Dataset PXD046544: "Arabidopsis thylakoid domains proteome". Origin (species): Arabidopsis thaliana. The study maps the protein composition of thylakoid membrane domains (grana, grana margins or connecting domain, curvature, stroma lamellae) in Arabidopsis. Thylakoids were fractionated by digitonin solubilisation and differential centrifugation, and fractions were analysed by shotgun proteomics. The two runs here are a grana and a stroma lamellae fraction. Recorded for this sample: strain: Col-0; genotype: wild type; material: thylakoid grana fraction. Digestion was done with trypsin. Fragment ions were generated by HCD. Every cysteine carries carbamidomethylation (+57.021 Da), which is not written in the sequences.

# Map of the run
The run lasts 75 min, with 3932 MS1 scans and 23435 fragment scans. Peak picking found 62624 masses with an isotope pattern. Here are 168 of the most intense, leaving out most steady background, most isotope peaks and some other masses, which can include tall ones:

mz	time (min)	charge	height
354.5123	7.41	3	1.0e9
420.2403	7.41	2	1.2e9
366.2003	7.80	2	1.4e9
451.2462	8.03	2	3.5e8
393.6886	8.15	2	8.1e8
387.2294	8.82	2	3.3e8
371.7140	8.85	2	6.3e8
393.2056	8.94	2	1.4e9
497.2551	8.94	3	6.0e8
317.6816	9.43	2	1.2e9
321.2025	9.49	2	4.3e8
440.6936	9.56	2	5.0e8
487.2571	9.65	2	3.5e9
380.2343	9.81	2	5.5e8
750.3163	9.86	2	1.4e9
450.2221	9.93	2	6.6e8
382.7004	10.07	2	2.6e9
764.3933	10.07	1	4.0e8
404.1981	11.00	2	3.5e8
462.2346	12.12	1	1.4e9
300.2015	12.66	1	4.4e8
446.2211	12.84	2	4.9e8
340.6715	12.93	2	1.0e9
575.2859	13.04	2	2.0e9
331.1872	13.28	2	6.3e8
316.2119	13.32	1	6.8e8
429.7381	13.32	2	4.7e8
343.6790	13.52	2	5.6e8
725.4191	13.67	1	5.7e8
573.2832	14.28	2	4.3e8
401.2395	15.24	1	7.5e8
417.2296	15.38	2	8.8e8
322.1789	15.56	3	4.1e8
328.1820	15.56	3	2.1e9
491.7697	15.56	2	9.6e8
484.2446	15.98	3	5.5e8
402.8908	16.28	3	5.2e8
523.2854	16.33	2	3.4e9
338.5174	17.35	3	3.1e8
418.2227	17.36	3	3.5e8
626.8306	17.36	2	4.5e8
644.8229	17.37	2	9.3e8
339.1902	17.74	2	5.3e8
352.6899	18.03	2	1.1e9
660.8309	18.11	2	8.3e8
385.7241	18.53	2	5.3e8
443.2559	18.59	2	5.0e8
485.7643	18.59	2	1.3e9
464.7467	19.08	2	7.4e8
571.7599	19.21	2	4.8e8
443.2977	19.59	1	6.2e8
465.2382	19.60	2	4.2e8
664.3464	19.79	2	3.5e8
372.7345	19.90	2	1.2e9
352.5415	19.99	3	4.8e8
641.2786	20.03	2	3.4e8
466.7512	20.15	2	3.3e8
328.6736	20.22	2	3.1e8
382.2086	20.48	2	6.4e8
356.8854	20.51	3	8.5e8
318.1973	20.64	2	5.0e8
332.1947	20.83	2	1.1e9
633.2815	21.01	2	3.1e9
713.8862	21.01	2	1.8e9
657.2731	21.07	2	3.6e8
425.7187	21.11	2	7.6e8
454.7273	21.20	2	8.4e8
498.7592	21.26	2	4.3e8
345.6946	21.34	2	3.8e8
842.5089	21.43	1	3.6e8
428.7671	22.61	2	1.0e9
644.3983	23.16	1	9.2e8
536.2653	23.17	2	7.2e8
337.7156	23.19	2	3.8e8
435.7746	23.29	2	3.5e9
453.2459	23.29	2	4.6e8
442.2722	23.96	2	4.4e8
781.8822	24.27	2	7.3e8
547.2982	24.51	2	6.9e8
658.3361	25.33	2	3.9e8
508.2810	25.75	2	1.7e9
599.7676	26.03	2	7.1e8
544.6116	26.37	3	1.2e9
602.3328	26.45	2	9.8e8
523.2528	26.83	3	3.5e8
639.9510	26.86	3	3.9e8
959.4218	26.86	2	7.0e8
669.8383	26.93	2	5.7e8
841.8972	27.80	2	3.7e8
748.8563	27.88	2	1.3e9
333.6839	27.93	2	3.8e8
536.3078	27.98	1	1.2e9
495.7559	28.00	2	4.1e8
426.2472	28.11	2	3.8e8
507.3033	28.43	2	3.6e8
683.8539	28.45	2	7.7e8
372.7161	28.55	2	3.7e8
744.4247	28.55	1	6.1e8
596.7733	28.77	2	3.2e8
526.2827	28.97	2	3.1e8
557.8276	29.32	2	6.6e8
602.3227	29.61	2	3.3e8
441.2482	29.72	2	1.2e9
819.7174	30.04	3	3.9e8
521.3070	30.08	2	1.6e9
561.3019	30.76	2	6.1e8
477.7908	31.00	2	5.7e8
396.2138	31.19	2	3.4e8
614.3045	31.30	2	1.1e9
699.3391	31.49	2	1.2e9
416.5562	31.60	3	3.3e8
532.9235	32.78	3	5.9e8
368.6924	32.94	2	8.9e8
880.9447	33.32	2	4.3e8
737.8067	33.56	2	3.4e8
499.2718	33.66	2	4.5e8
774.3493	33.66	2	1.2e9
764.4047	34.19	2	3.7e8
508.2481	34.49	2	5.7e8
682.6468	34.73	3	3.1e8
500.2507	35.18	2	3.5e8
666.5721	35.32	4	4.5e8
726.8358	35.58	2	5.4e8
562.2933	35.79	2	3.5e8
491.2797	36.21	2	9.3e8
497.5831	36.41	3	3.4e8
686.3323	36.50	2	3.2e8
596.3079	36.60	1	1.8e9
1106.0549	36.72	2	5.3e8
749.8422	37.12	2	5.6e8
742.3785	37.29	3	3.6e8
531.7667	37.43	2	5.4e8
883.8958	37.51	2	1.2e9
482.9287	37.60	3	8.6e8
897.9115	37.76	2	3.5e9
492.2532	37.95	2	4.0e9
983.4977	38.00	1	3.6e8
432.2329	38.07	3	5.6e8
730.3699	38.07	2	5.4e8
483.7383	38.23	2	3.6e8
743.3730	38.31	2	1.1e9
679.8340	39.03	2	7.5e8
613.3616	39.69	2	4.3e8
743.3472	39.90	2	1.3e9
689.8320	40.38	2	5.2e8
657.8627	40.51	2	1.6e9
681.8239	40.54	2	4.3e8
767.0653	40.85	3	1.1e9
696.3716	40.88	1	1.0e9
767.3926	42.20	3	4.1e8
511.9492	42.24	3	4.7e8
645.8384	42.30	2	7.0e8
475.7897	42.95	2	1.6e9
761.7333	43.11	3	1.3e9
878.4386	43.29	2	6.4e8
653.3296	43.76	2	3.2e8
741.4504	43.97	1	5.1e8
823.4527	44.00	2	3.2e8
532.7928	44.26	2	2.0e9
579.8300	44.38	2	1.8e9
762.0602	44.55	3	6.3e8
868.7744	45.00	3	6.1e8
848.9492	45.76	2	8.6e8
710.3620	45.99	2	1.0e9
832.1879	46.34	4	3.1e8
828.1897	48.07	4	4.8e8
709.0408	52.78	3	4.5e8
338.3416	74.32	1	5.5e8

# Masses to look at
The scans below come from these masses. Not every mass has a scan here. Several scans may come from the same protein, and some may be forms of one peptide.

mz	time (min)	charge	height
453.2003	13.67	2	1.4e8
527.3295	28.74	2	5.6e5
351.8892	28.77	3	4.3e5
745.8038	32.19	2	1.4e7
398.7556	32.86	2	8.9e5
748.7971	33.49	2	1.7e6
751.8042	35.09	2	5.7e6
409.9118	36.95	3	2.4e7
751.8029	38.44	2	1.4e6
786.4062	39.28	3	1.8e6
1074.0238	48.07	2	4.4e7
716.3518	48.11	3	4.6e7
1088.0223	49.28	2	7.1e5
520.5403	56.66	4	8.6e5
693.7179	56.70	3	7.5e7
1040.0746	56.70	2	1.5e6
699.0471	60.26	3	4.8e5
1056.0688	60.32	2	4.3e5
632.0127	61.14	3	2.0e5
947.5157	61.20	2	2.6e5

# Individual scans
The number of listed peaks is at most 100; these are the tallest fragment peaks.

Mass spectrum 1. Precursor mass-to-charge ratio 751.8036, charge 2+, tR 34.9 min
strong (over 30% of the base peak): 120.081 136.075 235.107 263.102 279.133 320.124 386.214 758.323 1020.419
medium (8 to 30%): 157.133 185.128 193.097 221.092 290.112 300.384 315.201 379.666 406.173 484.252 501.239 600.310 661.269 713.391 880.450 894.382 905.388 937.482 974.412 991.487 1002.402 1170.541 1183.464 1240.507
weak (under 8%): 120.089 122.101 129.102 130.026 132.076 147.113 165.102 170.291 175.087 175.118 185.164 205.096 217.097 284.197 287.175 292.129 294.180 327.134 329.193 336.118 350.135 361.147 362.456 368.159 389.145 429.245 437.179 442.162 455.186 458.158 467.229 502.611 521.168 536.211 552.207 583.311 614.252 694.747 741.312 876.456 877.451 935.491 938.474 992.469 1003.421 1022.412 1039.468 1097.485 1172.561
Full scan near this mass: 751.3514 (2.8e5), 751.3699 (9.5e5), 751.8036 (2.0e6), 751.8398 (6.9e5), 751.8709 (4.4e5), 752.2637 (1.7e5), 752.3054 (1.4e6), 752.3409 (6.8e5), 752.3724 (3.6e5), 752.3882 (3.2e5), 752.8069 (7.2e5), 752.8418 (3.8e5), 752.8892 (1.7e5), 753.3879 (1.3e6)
Best hit: DFGYS[Formyl]FPCDGPGR
Probability correct: 90%
Could also be: none in contention
Source protein: Photosystem I P700 chlorophyll a apoprotein A2 (psaB, P56767)
Fragment assignments: 120.081 -> imm F; 136.075 -> imm Y; 175.118 -> y1; 193.097 -> int GY-28; 205.096 -> int FG; 221.092 -> int GY; 235.107 -> a2; 263.102 -> b2; 292.129 -> a3; 320.124 -> b3; 329.193 -> y3; 336.118 -> int GYS[Formyl]; 368.159 -> int FGY; 379.666 -> y7^2; 386.214 -> y4; 501.239 -> y5; 661.269 -> y6; 758.323 -> y7; 905.388 -> y8; 1002.402 -> y9-18; 1020.419 -> y9; 1240.507 -> y11

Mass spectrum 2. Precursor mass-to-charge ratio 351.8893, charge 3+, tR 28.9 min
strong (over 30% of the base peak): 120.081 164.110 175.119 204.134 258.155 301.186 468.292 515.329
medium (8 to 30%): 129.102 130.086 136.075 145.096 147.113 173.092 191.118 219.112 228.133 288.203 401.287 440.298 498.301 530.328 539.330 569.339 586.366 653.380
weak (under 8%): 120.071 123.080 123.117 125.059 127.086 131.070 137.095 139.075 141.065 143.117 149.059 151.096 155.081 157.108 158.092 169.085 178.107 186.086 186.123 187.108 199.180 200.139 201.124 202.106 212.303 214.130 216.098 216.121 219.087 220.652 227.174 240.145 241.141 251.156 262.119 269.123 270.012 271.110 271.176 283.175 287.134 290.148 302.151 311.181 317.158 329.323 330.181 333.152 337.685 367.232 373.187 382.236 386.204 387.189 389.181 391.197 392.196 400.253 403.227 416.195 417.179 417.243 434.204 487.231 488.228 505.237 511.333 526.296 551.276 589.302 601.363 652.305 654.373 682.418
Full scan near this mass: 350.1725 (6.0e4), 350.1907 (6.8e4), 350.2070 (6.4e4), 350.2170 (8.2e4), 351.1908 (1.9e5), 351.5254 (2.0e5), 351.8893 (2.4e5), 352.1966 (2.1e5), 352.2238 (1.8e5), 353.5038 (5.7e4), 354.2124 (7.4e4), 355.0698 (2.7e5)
Best hit: RTPLANLIR
Probability correct: 99%
Could also be: none in contention
Source protein: Photosystem I P700 chlorophyll a apoprotein A2 (psaB, P56767)
Fragment assignments: 157.108 -> y1-18; 158.092 -> y1-17; 175.119 -> y1; 178.107 -> b3^2; 240.145 -> b2-18; 258.155 -> b2; 271.176 -> y2-17; 288.203 -> y2; 401.287 -> y3; 440.298 -> a4; 468.292 -> b4; 498.301 -> y4-17; 511.333 -> a5; 515.329 -> y4; 539.330 -> b5; 569.339 -> y5-17; 586.366 -> y5; 682.418 -> y6-17

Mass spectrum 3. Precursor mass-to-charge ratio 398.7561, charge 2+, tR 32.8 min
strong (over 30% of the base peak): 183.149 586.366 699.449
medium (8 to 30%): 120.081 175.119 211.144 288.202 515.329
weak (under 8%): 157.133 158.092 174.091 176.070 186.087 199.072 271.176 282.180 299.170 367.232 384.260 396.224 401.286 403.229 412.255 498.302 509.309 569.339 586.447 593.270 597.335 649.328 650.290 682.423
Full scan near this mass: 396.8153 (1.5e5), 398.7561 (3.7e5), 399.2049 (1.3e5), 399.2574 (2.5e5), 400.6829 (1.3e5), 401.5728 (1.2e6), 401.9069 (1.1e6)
Against scan 2, the neutral mass is about 257.15 Da lighter. Recurring here: scan 2's y1, y2, y3, y4 and y5. Moved by the same mass: that scan's b4 to 211.144 (b2 here), b5 to 282.180 (b3 here).
Best hit: PLANLIR
Probability correct: 99%
Could also be: none in contention
Source protein: Photosystem I P700 chlorophyll a apoprotein A2 (psaB, P56767)
Fragment assignments: 158.092 -> y1-17; 175.119 -> y1; 183.149 -> a2; 186.087 -> int AN; 211.144 -> b2; 271.176 -> y2-17; 282.180 -> b3; 288.202 -> y2; 299.170 -> int LAN; 384.260 -> y3-17; 396.224 -> b4; 401.286 -> y3; 412.255 -> int LANL; 498.302 -> y4-17; 509.309 -> b5; 515.329 -> y4; 569.339 -> y5-17; 586.366 -> y5; 682.423 -> y6-17; 699.449 -> y6

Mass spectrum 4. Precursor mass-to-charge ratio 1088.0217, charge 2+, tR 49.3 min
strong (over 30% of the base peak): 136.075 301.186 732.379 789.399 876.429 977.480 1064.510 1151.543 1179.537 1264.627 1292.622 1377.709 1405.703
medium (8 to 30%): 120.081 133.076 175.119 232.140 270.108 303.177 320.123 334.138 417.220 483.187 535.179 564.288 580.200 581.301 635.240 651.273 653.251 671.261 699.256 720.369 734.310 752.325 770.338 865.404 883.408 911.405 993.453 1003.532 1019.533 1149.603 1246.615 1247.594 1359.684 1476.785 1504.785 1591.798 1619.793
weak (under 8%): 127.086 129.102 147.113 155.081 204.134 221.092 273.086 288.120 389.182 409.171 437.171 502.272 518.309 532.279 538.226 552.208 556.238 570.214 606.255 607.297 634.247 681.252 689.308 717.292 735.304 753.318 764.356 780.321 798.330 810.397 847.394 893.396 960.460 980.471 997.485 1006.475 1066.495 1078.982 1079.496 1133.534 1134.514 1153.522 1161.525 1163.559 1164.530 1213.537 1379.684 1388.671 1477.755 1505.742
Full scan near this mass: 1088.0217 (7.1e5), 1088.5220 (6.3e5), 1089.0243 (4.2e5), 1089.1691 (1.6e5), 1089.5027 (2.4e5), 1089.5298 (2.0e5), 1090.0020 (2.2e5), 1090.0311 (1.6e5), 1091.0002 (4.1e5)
Best hit: none found

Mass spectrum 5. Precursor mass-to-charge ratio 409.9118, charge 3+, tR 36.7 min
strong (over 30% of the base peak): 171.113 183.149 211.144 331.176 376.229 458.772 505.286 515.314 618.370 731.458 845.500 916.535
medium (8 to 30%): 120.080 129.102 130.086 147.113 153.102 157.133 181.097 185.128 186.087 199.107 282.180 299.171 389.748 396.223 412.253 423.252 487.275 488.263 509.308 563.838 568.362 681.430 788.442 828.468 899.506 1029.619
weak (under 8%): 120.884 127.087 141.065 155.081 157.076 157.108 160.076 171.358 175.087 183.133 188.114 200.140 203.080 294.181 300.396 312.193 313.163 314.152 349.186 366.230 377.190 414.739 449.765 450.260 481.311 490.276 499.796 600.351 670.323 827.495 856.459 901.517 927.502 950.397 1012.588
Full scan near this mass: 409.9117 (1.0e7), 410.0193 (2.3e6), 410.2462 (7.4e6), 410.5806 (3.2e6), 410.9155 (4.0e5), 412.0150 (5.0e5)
Best hit: TPLANLIRW[Oxidation]K
Probability correct: 90%
Could also be: none in contention
Source protein: Photosystem I P700 chlorophyll a apoprotein A2 (psaB, P56767)
Fragment assignments: 129.102 -> y1-18; 130.086 -> y1-17; 147.113 -> y1; 157.133 -> int LA-28; 171.113 -> a2; 181.097 -> b2-18; 183.149 -> int PL-28; 185.128 -> int LA; 186.087 -> int AN; 199.107 -> b2; 211.144 -> int PL; 282.180 -> int PLA; 294.181 -> b3-18; 299.171 -> int LAN; 312.193 -> b3; 331.176 -> y2-18; 349.186 -> y2; 366.230 -> y5^2; 376.229 -> y9^3; 396.223 -> int PLAN; 412.253 -> int LANL; 414.739 -> y6-17^2; 423.252 -> y6^2; 450.260 -> y7-17^2; 458.772 -> y7^2; 487.275 -> y3-18; 488.263 -> y3-17; 505.286 -> y3; 509.308 -> int PLANL; 515.314 -> y8^2; 563.838 -> y9^2; 618.370 -> y4; 731.458 -> y5; 828.468 -> y6-17; 845.500 -> y6; 899.506 -> y7-17; 916.535 -> y7; 1012.588 -> y8-17; 1029.619 -> y8

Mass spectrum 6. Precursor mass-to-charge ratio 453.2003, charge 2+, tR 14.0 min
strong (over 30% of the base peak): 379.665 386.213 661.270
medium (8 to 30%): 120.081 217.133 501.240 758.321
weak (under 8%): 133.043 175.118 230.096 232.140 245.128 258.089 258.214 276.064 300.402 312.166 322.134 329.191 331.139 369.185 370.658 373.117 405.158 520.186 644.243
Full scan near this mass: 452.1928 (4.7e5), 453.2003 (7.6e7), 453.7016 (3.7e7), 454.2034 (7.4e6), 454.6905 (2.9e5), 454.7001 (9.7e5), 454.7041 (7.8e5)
Against scan 1, this peptide measures about 597.21 Da lighter. Shared peaks include scan 1's y1, y3, y4, y5, y6, y7 and y7^2.
Best hit: FPCDGPGR
Probability correct: 99%
Could also be: none in contention
Source protein: Photosystem I P700 chlorophyll a apoprotein A2 (psaB, P56767) (or a close relative)
Fragment assignments: 120.081 -> imm F; 133.043 -> imm C(cam); 175.118 -> y1; 217.133 -> a2; 230.096 -> int PC-28; 232.140 -> y2; 245.128 -> b2; 258.089 -> int PC; 276.064 -> int CD; 312.166 -> y3-17; 322.134 -> y6-18^2; 329.191 -> y3; 331.139 -> y6^2; 369.185 -> y4-17; 370.658 -> y7-18^2; 373.117 -> int PCD; 379.665 -> y7^2; 386.213 -> y4; 405.158 -> b3; 501.240 -> y5; 520.186 -> b4; 644.243 -> y6-17; 661.270 -> y6; 758.321 -> y7

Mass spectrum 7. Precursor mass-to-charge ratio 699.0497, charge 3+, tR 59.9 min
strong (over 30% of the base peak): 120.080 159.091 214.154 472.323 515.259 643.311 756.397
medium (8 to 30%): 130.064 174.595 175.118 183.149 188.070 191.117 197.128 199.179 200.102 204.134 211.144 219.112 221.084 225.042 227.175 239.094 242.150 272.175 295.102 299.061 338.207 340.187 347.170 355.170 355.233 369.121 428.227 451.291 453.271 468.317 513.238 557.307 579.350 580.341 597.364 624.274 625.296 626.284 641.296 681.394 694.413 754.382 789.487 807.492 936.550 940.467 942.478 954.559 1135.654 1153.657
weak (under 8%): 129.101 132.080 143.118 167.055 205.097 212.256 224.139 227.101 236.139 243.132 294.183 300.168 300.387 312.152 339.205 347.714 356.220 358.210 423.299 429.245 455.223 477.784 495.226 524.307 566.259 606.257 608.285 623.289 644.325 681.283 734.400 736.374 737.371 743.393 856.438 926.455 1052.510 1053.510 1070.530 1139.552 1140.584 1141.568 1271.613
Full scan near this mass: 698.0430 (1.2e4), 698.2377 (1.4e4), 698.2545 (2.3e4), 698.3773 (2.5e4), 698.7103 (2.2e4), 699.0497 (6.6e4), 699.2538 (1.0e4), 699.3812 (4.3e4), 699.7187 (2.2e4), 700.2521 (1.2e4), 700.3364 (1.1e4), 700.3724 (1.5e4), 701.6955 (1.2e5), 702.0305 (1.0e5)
Best hit: QILIEPIFAQWIQSAH[Oxidation]GK
Probability correct: 60%
Could also be: something unlisted 40%
Source protein: Photosystem I P700 chlorophyll a apoprotein A2 (psaB, P56767), if the peptide is right
Fragment assignments: 120.080 -> imm F; 129.101 -> y1-18; 159.091 -> imm W; 183.149 -> int PI-28; 191.117 -> int FA-28; 199.179 -> int IL-28; 200.102 -> int AQ; 204.134 -> y2; 211.144 -> int PI; 214.154 -> a2; 219.112 -> int FA; 224.139 -> b2-18; 227.101 -> int EP; 227.175 -> int IL; 242.150 -> b2; 243.132 -> int IE; 272.175 -> int WI-28; 300.168 -> int WI; 338.207 -> b3-17; 340.187 -> int IEP; 347.170 -> int FAQ; 355.233 -> b3; 356.220 -> int LIE; 358.210 -> int PIF; 428.227 -> y4; 429.245 -> int PIFA; 451.291 -> b4-17; 453.271 -> int LIEP; 468.317 -> b4; 515.259 -> y5; 557.307 -> int PIFAQ; 579.350 -> b5-18; 580.341 -> b5-17; 597.364 -> b5; 625.296 -> y6-18; 626.284 -> y6-17; 643.311 -> y6; 694.413 -> b6; 756.397 -> y7; 789.487 -> b7-18; 807.492 -> b7; 936.550 -> b8-18; 942.478 -> y8; 954.559 -> b8; 1052.510 -> y9-18; 1053.510 -> y9-17; 1070.530 -> y9; 1135.654 -> b10-18; 1141.568 -> y10; 1153.657 -> b10; 1271.613 -> y11-17

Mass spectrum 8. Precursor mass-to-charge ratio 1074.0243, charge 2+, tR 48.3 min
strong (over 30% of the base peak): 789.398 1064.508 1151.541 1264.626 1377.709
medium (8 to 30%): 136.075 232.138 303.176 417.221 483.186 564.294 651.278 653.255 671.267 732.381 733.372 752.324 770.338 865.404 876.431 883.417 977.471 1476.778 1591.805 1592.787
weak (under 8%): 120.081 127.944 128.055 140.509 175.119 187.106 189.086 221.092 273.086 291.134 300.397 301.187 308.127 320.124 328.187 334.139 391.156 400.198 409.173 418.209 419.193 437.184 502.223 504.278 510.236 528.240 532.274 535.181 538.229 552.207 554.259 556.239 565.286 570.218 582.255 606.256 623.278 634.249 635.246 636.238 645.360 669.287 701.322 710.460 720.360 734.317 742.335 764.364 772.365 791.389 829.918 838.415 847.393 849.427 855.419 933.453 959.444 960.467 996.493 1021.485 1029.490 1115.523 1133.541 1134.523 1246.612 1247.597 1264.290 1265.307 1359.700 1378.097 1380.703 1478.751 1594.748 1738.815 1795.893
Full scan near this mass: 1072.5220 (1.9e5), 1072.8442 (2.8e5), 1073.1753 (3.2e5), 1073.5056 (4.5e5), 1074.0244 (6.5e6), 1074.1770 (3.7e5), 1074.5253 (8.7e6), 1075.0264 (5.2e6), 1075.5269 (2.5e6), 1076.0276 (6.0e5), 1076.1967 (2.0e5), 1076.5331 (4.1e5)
Best hit: TSYGFDVLLSSTSGPAFNAGR
Probability correct: 99%
Could also be: none in contention
Source protein: Photosystem I P700 chlorophyll a apoprotein A2 (psaB, P56767)
Fragment assignments: 120.081 -> imm F; 136.075 -> imm Y; 175.119 -> y1; 189.086 -> b2; 221.092 -> int YG; 232.138 -> y2; 303.176 -> y3; 320.124 -> int GFD; 328.187 -> int DVL; 334.139 -> b3-18; 391.156 -> b4-18; 400.198 -> y4-17; 409.173 -> b4; 417.221 -> y4; 419.193 -> int GFDV; 483.186 -> int YGFD; 538.229 -> b5-18; 556.239 -> b5; 564.294 -> y5; 653.255 -> b6-18; 671.267 -> b6; 732.381 -> y7; 742.335 -> a7; 752.324 -> b7-18; 770.338 -> b7; 772.365 -> y8-17; 789.398 -> y8; 855.419 -> a8; 865.404 -> b8-18; 876.431 -> y9; 883.417 -> b8; 977.471 -> y10; 996.493 -> b9; 1064.508 -> y11; 1133.541 -> y12-18; 1134.523 -> y12-17; 1151.541 -> y12; 1246.612 -> y13-18; 1247.597 -> y13-17; 1264.626 -> y13; 1359.700 -> y14-18; 1377.709 -> y14; 1476.778 -> y15; 1591.805 -> y16; 1795.893 -> y18

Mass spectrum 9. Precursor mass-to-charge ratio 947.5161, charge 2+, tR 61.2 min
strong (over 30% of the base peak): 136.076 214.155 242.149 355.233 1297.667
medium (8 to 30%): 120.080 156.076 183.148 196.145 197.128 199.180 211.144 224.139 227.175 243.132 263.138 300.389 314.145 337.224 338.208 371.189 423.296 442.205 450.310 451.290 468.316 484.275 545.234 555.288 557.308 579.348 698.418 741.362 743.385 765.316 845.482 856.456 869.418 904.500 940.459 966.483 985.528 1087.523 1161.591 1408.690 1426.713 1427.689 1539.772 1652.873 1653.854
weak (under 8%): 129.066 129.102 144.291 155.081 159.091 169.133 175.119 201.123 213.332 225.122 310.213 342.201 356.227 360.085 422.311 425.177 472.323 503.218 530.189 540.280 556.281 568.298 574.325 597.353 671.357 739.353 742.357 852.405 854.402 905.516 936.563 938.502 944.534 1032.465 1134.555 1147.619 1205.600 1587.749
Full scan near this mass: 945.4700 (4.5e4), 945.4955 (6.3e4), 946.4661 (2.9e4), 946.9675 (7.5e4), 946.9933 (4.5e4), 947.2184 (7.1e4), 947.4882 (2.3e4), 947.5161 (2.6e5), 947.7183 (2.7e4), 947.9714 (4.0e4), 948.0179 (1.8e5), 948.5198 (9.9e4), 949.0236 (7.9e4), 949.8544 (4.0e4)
Best hit: QILIEPIFAQWIQSAH
Probability correct: 99%
Could also be: none in contention
Source protein: Photosystem I P700 chlorophyll a apoprotein A2 (psaB, P56767)
Fragment assignments: 120.080 -> imm F; 156.076 -> y1; 159.091 -> imm W; 183.148 -> int PI-28; 199.180 -> int IL-28; 211.144 -> int PI; 214.155 -> a2; 224.139 -> b2-18; 225.122 -> b2-17; 227.175 -> int IL; 242.149 -> b2; 243.132 -> int IE; 314.145 -> y3; 337.224 -> b3-18; 338.208 -> b3-17; 355.233 -> b3; 425.177 -> y4-17; 442.205 -> y4; 450.310 -> b4-18; 451.290 -> b4-17; 468.316 -> b4; 555.288 -> y5; 557.308 -> int PIFAQ; 579.348 -> b5-18; 597.353 -> b5; 741.362 -> y6; 743.385 -> int PIFAQW; 852.405 -> y7-17; 869.418 -> y7; 936.563 -> b8-18; 938.502 -> precursor-18^2; 940.459 -> y8; 1087.523 -> y9; 1297.667 -> y11; 1408.690 -> y12-18; 1426.713 -> y12; 1539.772 -> y13; 1652.873 -> y14

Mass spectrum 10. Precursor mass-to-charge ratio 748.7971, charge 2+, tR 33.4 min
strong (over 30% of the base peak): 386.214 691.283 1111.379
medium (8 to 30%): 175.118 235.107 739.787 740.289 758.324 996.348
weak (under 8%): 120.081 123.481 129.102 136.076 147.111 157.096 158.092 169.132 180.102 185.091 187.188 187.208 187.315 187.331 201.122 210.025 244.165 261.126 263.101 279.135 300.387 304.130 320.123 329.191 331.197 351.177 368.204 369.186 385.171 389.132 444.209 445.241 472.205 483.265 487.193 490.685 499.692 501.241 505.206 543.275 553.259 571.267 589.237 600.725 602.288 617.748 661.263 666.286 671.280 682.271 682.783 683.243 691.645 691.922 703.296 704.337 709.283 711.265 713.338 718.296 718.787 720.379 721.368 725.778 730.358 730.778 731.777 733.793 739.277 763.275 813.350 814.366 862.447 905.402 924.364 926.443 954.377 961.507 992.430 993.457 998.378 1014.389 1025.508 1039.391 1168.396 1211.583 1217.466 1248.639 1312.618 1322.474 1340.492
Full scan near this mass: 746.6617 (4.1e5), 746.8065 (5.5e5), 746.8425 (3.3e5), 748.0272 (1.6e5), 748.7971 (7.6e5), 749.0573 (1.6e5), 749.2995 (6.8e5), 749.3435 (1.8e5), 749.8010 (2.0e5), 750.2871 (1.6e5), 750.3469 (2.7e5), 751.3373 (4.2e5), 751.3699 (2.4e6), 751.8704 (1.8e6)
Best hit: unknown

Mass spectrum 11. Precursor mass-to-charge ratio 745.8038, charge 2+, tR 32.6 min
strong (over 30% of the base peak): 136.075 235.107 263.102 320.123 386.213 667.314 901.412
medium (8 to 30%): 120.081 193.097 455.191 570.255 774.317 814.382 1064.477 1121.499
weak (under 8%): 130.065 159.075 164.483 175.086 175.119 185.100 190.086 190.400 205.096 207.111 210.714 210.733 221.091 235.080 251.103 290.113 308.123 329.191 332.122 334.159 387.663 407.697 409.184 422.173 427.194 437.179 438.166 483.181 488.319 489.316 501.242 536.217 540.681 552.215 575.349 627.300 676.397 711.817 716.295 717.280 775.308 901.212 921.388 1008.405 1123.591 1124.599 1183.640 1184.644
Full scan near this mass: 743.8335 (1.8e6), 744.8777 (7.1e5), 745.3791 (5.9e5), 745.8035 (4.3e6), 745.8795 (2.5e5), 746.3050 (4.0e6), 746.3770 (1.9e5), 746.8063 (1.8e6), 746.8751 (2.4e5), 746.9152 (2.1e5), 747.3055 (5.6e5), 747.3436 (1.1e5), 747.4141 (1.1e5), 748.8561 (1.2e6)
Against scan 1, the neutral mass is about 12.00 Da lighter. The peaks in common include that scan's b2, b3, y1, y3, y4 and y5. Moved by the same mass: scan 1's y9 to 1008.405.
Best hit: DFGYSFP[Oxidation]CDGPGR
Probability correct: 90%
Could also be: none in contention
Source protein: Photosystem I P700 chlorophyll a apoprotein A2 (psaB, P56767)
Fragment assignments: 120.081 -> imm F; 136.075 -> imm Y; 175.119 -> y1; 193.097 -> int GY-28; 205.096 -> int FG; 221.091 -> int GY; 235.107 -> a2; 251.103 -> int YS; 263.102 -> b2; 290.113 -> int GYS-18; 308.123 -> int GYS; 320.123 -> b3; 329.191 -> y3; 386.213 -> y4; 387.663 -> y7^2; 455.191 -> a4; 483.181 -> b4; 501.242 -> y5; 552.215 -> b5-18; 717.280 -> b6; 774.317 -> y7; 921.388 -> y8; 1008.405 -> y9

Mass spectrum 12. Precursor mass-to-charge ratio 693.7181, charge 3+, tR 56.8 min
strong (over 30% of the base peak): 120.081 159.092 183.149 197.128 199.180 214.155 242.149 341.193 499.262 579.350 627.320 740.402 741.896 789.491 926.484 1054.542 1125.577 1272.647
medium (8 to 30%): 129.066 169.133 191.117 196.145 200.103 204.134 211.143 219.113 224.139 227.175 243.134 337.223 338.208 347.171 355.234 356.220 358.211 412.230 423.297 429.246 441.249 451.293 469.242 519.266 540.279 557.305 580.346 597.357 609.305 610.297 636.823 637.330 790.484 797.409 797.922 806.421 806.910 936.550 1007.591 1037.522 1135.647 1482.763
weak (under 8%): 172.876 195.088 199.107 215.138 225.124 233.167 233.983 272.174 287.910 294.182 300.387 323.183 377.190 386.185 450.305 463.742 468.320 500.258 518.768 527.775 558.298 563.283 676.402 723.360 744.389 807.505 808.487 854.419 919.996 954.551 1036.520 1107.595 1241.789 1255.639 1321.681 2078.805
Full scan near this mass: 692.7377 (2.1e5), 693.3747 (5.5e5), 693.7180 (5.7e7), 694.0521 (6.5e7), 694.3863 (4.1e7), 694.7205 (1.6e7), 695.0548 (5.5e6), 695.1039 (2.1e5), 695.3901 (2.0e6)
Against scan 9, the neutral mass is about 185.11 Da heavier. The peaks in common include scan 9's b2, b3, b4 and b5. Moved by the same mass: scan 9's y1 to 341.193 (y3 here), y3 to 499.262 (y5 here), y4 to 627.320 (y6 here), y5 to 740.402 (y7 here), y6 to 926.484 (y8 here).
Best hit: QILIEPIFAQWIQSAHGK
Probability correct: 99%
Could also be: none in contention
Source protein: Photosystem I P700 chlorophyll a apoprotein A2 (psaB, P56767)
Fragment assignments: 120.081 -> imm F; 159.092 -> imm W; 183.149 -> int PI-28; 191.117 -> int FA-28; 195.088 -> int HG; 199.180 -> int IL-28; 200.103 -> int AQ; 204.134 -> y2; 211.143 -> int PI; 214.155 -> a2; 215.138 -> int IE-28; 219.113 -> int FA; 224.139 -> b2-18; 225.124 -> b2-17; 227.175 -> int IL; 242.149 -> b2; 243.134 -> int IE; 323.183 -> y3-18; 337.223 -> b3-18; 338.208 -> b3-17; 341.193 -> y3; 347.171 -> int FAQ; 355.234 -> b3; 356.220 -> int LIE; 358.211 -> int PIF; 386.185 -> int AQW; 412.230 -> y4; 429.246 -> int PIFA; 450.305 -> b4-18; 451.293 -> b4-17; 463.742 -> y8^2; 468.320 -> b4; 499.262 -> y5; 518.768 -> y9-18^2; 519.266 -> y9-17^2; 527.775 -> y9^2; 557.305 -> int PIFAQ; 579.350 -> b5-18; 597.357 -> b5; 609.305 -> y6-18; 610.297 -> y6-17; 627.320 -> y6; 636.823 -> y11^2; 637.330 -> y11^2 isotope; 676.402 -> b6-18; 740.402 -> y7; 741.896 -> y13^2; 789.491 -> b7-18; 797.409 -> y14-18^2; 806.421 -> y14^2; 807.505 -> b7; 926.484 -> y8; 936.550 -> b8-18; 1007.591 -> b9-18; 1036.520 -> y9-18; 1037.522 -> y9-17; 1054.542 -> y9; 1125.577 -> y10; 1135.647 -> b10-18; 1272.647 -> y11

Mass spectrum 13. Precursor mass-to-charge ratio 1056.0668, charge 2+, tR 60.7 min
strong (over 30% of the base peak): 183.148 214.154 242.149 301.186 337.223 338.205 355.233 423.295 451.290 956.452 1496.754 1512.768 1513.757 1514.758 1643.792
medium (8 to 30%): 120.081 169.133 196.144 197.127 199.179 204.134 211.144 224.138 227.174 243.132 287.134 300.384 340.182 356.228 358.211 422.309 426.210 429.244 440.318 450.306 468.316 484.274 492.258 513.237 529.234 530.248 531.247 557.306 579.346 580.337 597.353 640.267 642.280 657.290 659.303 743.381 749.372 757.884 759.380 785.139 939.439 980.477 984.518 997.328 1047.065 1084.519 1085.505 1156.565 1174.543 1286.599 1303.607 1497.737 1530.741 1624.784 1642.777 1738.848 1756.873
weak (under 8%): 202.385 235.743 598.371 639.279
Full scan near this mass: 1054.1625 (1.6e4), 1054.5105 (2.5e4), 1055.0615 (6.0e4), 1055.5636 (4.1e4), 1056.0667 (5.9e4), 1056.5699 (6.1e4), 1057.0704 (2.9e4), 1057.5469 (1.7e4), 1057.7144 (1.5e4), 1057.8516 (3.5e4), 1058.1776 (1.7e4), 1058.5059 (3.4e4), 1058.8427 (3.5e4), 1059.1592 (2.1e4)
Best hit: unassigned

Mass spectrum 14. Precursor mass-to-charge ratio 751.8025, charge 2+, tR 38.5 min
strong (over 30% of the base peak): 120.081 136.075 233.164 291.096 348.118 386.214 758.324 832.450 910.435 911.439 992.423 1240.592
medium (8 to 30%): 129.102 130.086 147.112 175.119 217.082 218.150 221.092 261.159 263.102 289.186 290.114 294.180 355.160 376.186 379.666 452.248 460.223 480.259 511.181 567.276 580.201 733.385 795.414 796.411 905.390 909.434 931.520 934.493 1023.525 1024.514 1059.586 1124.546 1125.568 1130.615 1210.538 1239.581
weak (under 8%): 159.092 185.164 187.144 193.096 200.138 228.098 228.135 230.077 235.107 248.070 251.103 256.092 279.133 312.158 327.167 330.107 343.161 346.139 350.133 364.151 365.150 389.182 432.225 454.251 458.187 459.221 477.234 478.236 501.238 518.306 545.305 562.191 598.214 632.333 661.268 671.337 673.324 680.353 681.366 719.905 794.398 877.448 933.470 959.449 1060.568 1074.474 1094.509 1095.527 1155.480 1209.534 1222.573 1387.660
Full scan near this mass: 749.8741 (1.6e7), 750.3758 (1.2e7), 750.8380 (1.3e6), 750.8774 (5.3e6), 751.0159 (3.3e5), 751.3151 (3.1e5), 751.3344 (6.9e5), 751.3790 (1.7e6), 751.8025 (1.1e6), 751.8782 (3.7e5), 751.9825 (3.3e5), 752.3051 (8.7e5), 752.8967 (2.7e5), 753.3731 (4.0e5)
The same precursor as scan 1, but 4 min later. A modification may sit on another residue here, which would move the fragments between the two sites. The peaks in common include that scan's y1, y4, y5, y6, y7, y7^2 and y8.
Best hit: [Formyl]-DFGYSFPCDGPGR
Probability correct: 80%
Could also be: something unlisted 20%
Source protein: Photosystem I P700 chlorophyll a apoprotein A2 (psaB, P56767), if the peptide is right
Fragment assignments: 120.081 -> imm F; 136.075 -> imm Y; 175.119 -> y1; 193.096 -> int GY-28; 221.092 -> int GY; 235.107 -> int SF; 251.103 -> int YS; 263.102 -> a2; 291.096 -> b2; 330.107 -> b3-18; 348.118 -> b3; 379.666 -> y7^2; 386.214 -> y4; 501.238 -> y5; 511.181 -> b4; 580.201 -> b5-18; 598.214 -> b5; 661.268 -> y6; 758.324 -> y7; 905.390 -> y8; 992.423 -> y9; 1155.480 -> y10

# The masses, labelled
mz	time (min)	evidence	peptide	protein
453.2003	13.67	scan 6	FPCDGPGR	psaB (or a close relative)
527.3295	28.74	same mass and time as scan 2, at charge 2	RTPLANLIR	psaB
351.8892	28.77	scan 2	RTPLANLIR	psaB
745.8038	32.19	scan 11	DFGYSFP[Oxidation]CDGPGR	psaB
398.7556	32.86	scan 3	PLANLIR	psaB
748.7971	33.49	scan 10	unknown	-
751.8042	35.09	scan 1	DFGYS[Formyl]FPCDGPGR	psaB
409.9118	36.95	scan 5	TPLANLIRW[Oxidation]K	psaB
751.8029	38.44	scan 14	[Formyl]-DFGYSFPCDGPGR (uncertain)	psaB, if the peptide is right
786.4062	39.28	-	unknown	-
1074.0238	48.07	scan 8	TSYGFDVLLSSTSGPAFNAGR	psaB
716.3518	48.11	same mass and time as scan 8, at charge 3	TSYGFDVLLSSTSGPAFNAGR	psaB
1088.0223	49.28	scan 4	unknown	-
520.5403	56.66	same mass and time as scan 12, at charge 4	QILIEPIFAQWIQSAHGK	psaB
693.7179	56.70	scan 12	QILIEPIFAQWIQSAHGK	psaB
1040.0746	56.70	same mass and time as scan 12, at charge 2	QILIEPIFAQWIQSAHGK	psaB
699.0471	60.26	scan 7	QILIEPIFAQWIQSAH[Oxidation]GK (uncertain)	psaB, if the peptide is right
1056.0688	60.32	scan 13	unknown	-
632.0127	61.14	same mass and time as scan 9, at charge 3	QILIEPIFAQWIQSAH	psaB
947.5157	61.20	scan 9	QILIEPIFAQWIQSAH	psaB

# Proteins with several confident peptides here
- Scans 1, 2, 3, 5, 6, 8, 9, 11 and 12: 8 peptides of Photosystem I P700 chlorophyll a apoprotein A2 (psaB, P56767). These scans cover residues 452-490, 552-564 and 684-694 of its 734 residues. 1 of the peptides could also come from a close relative. Scans 7 and 14 may belong here too.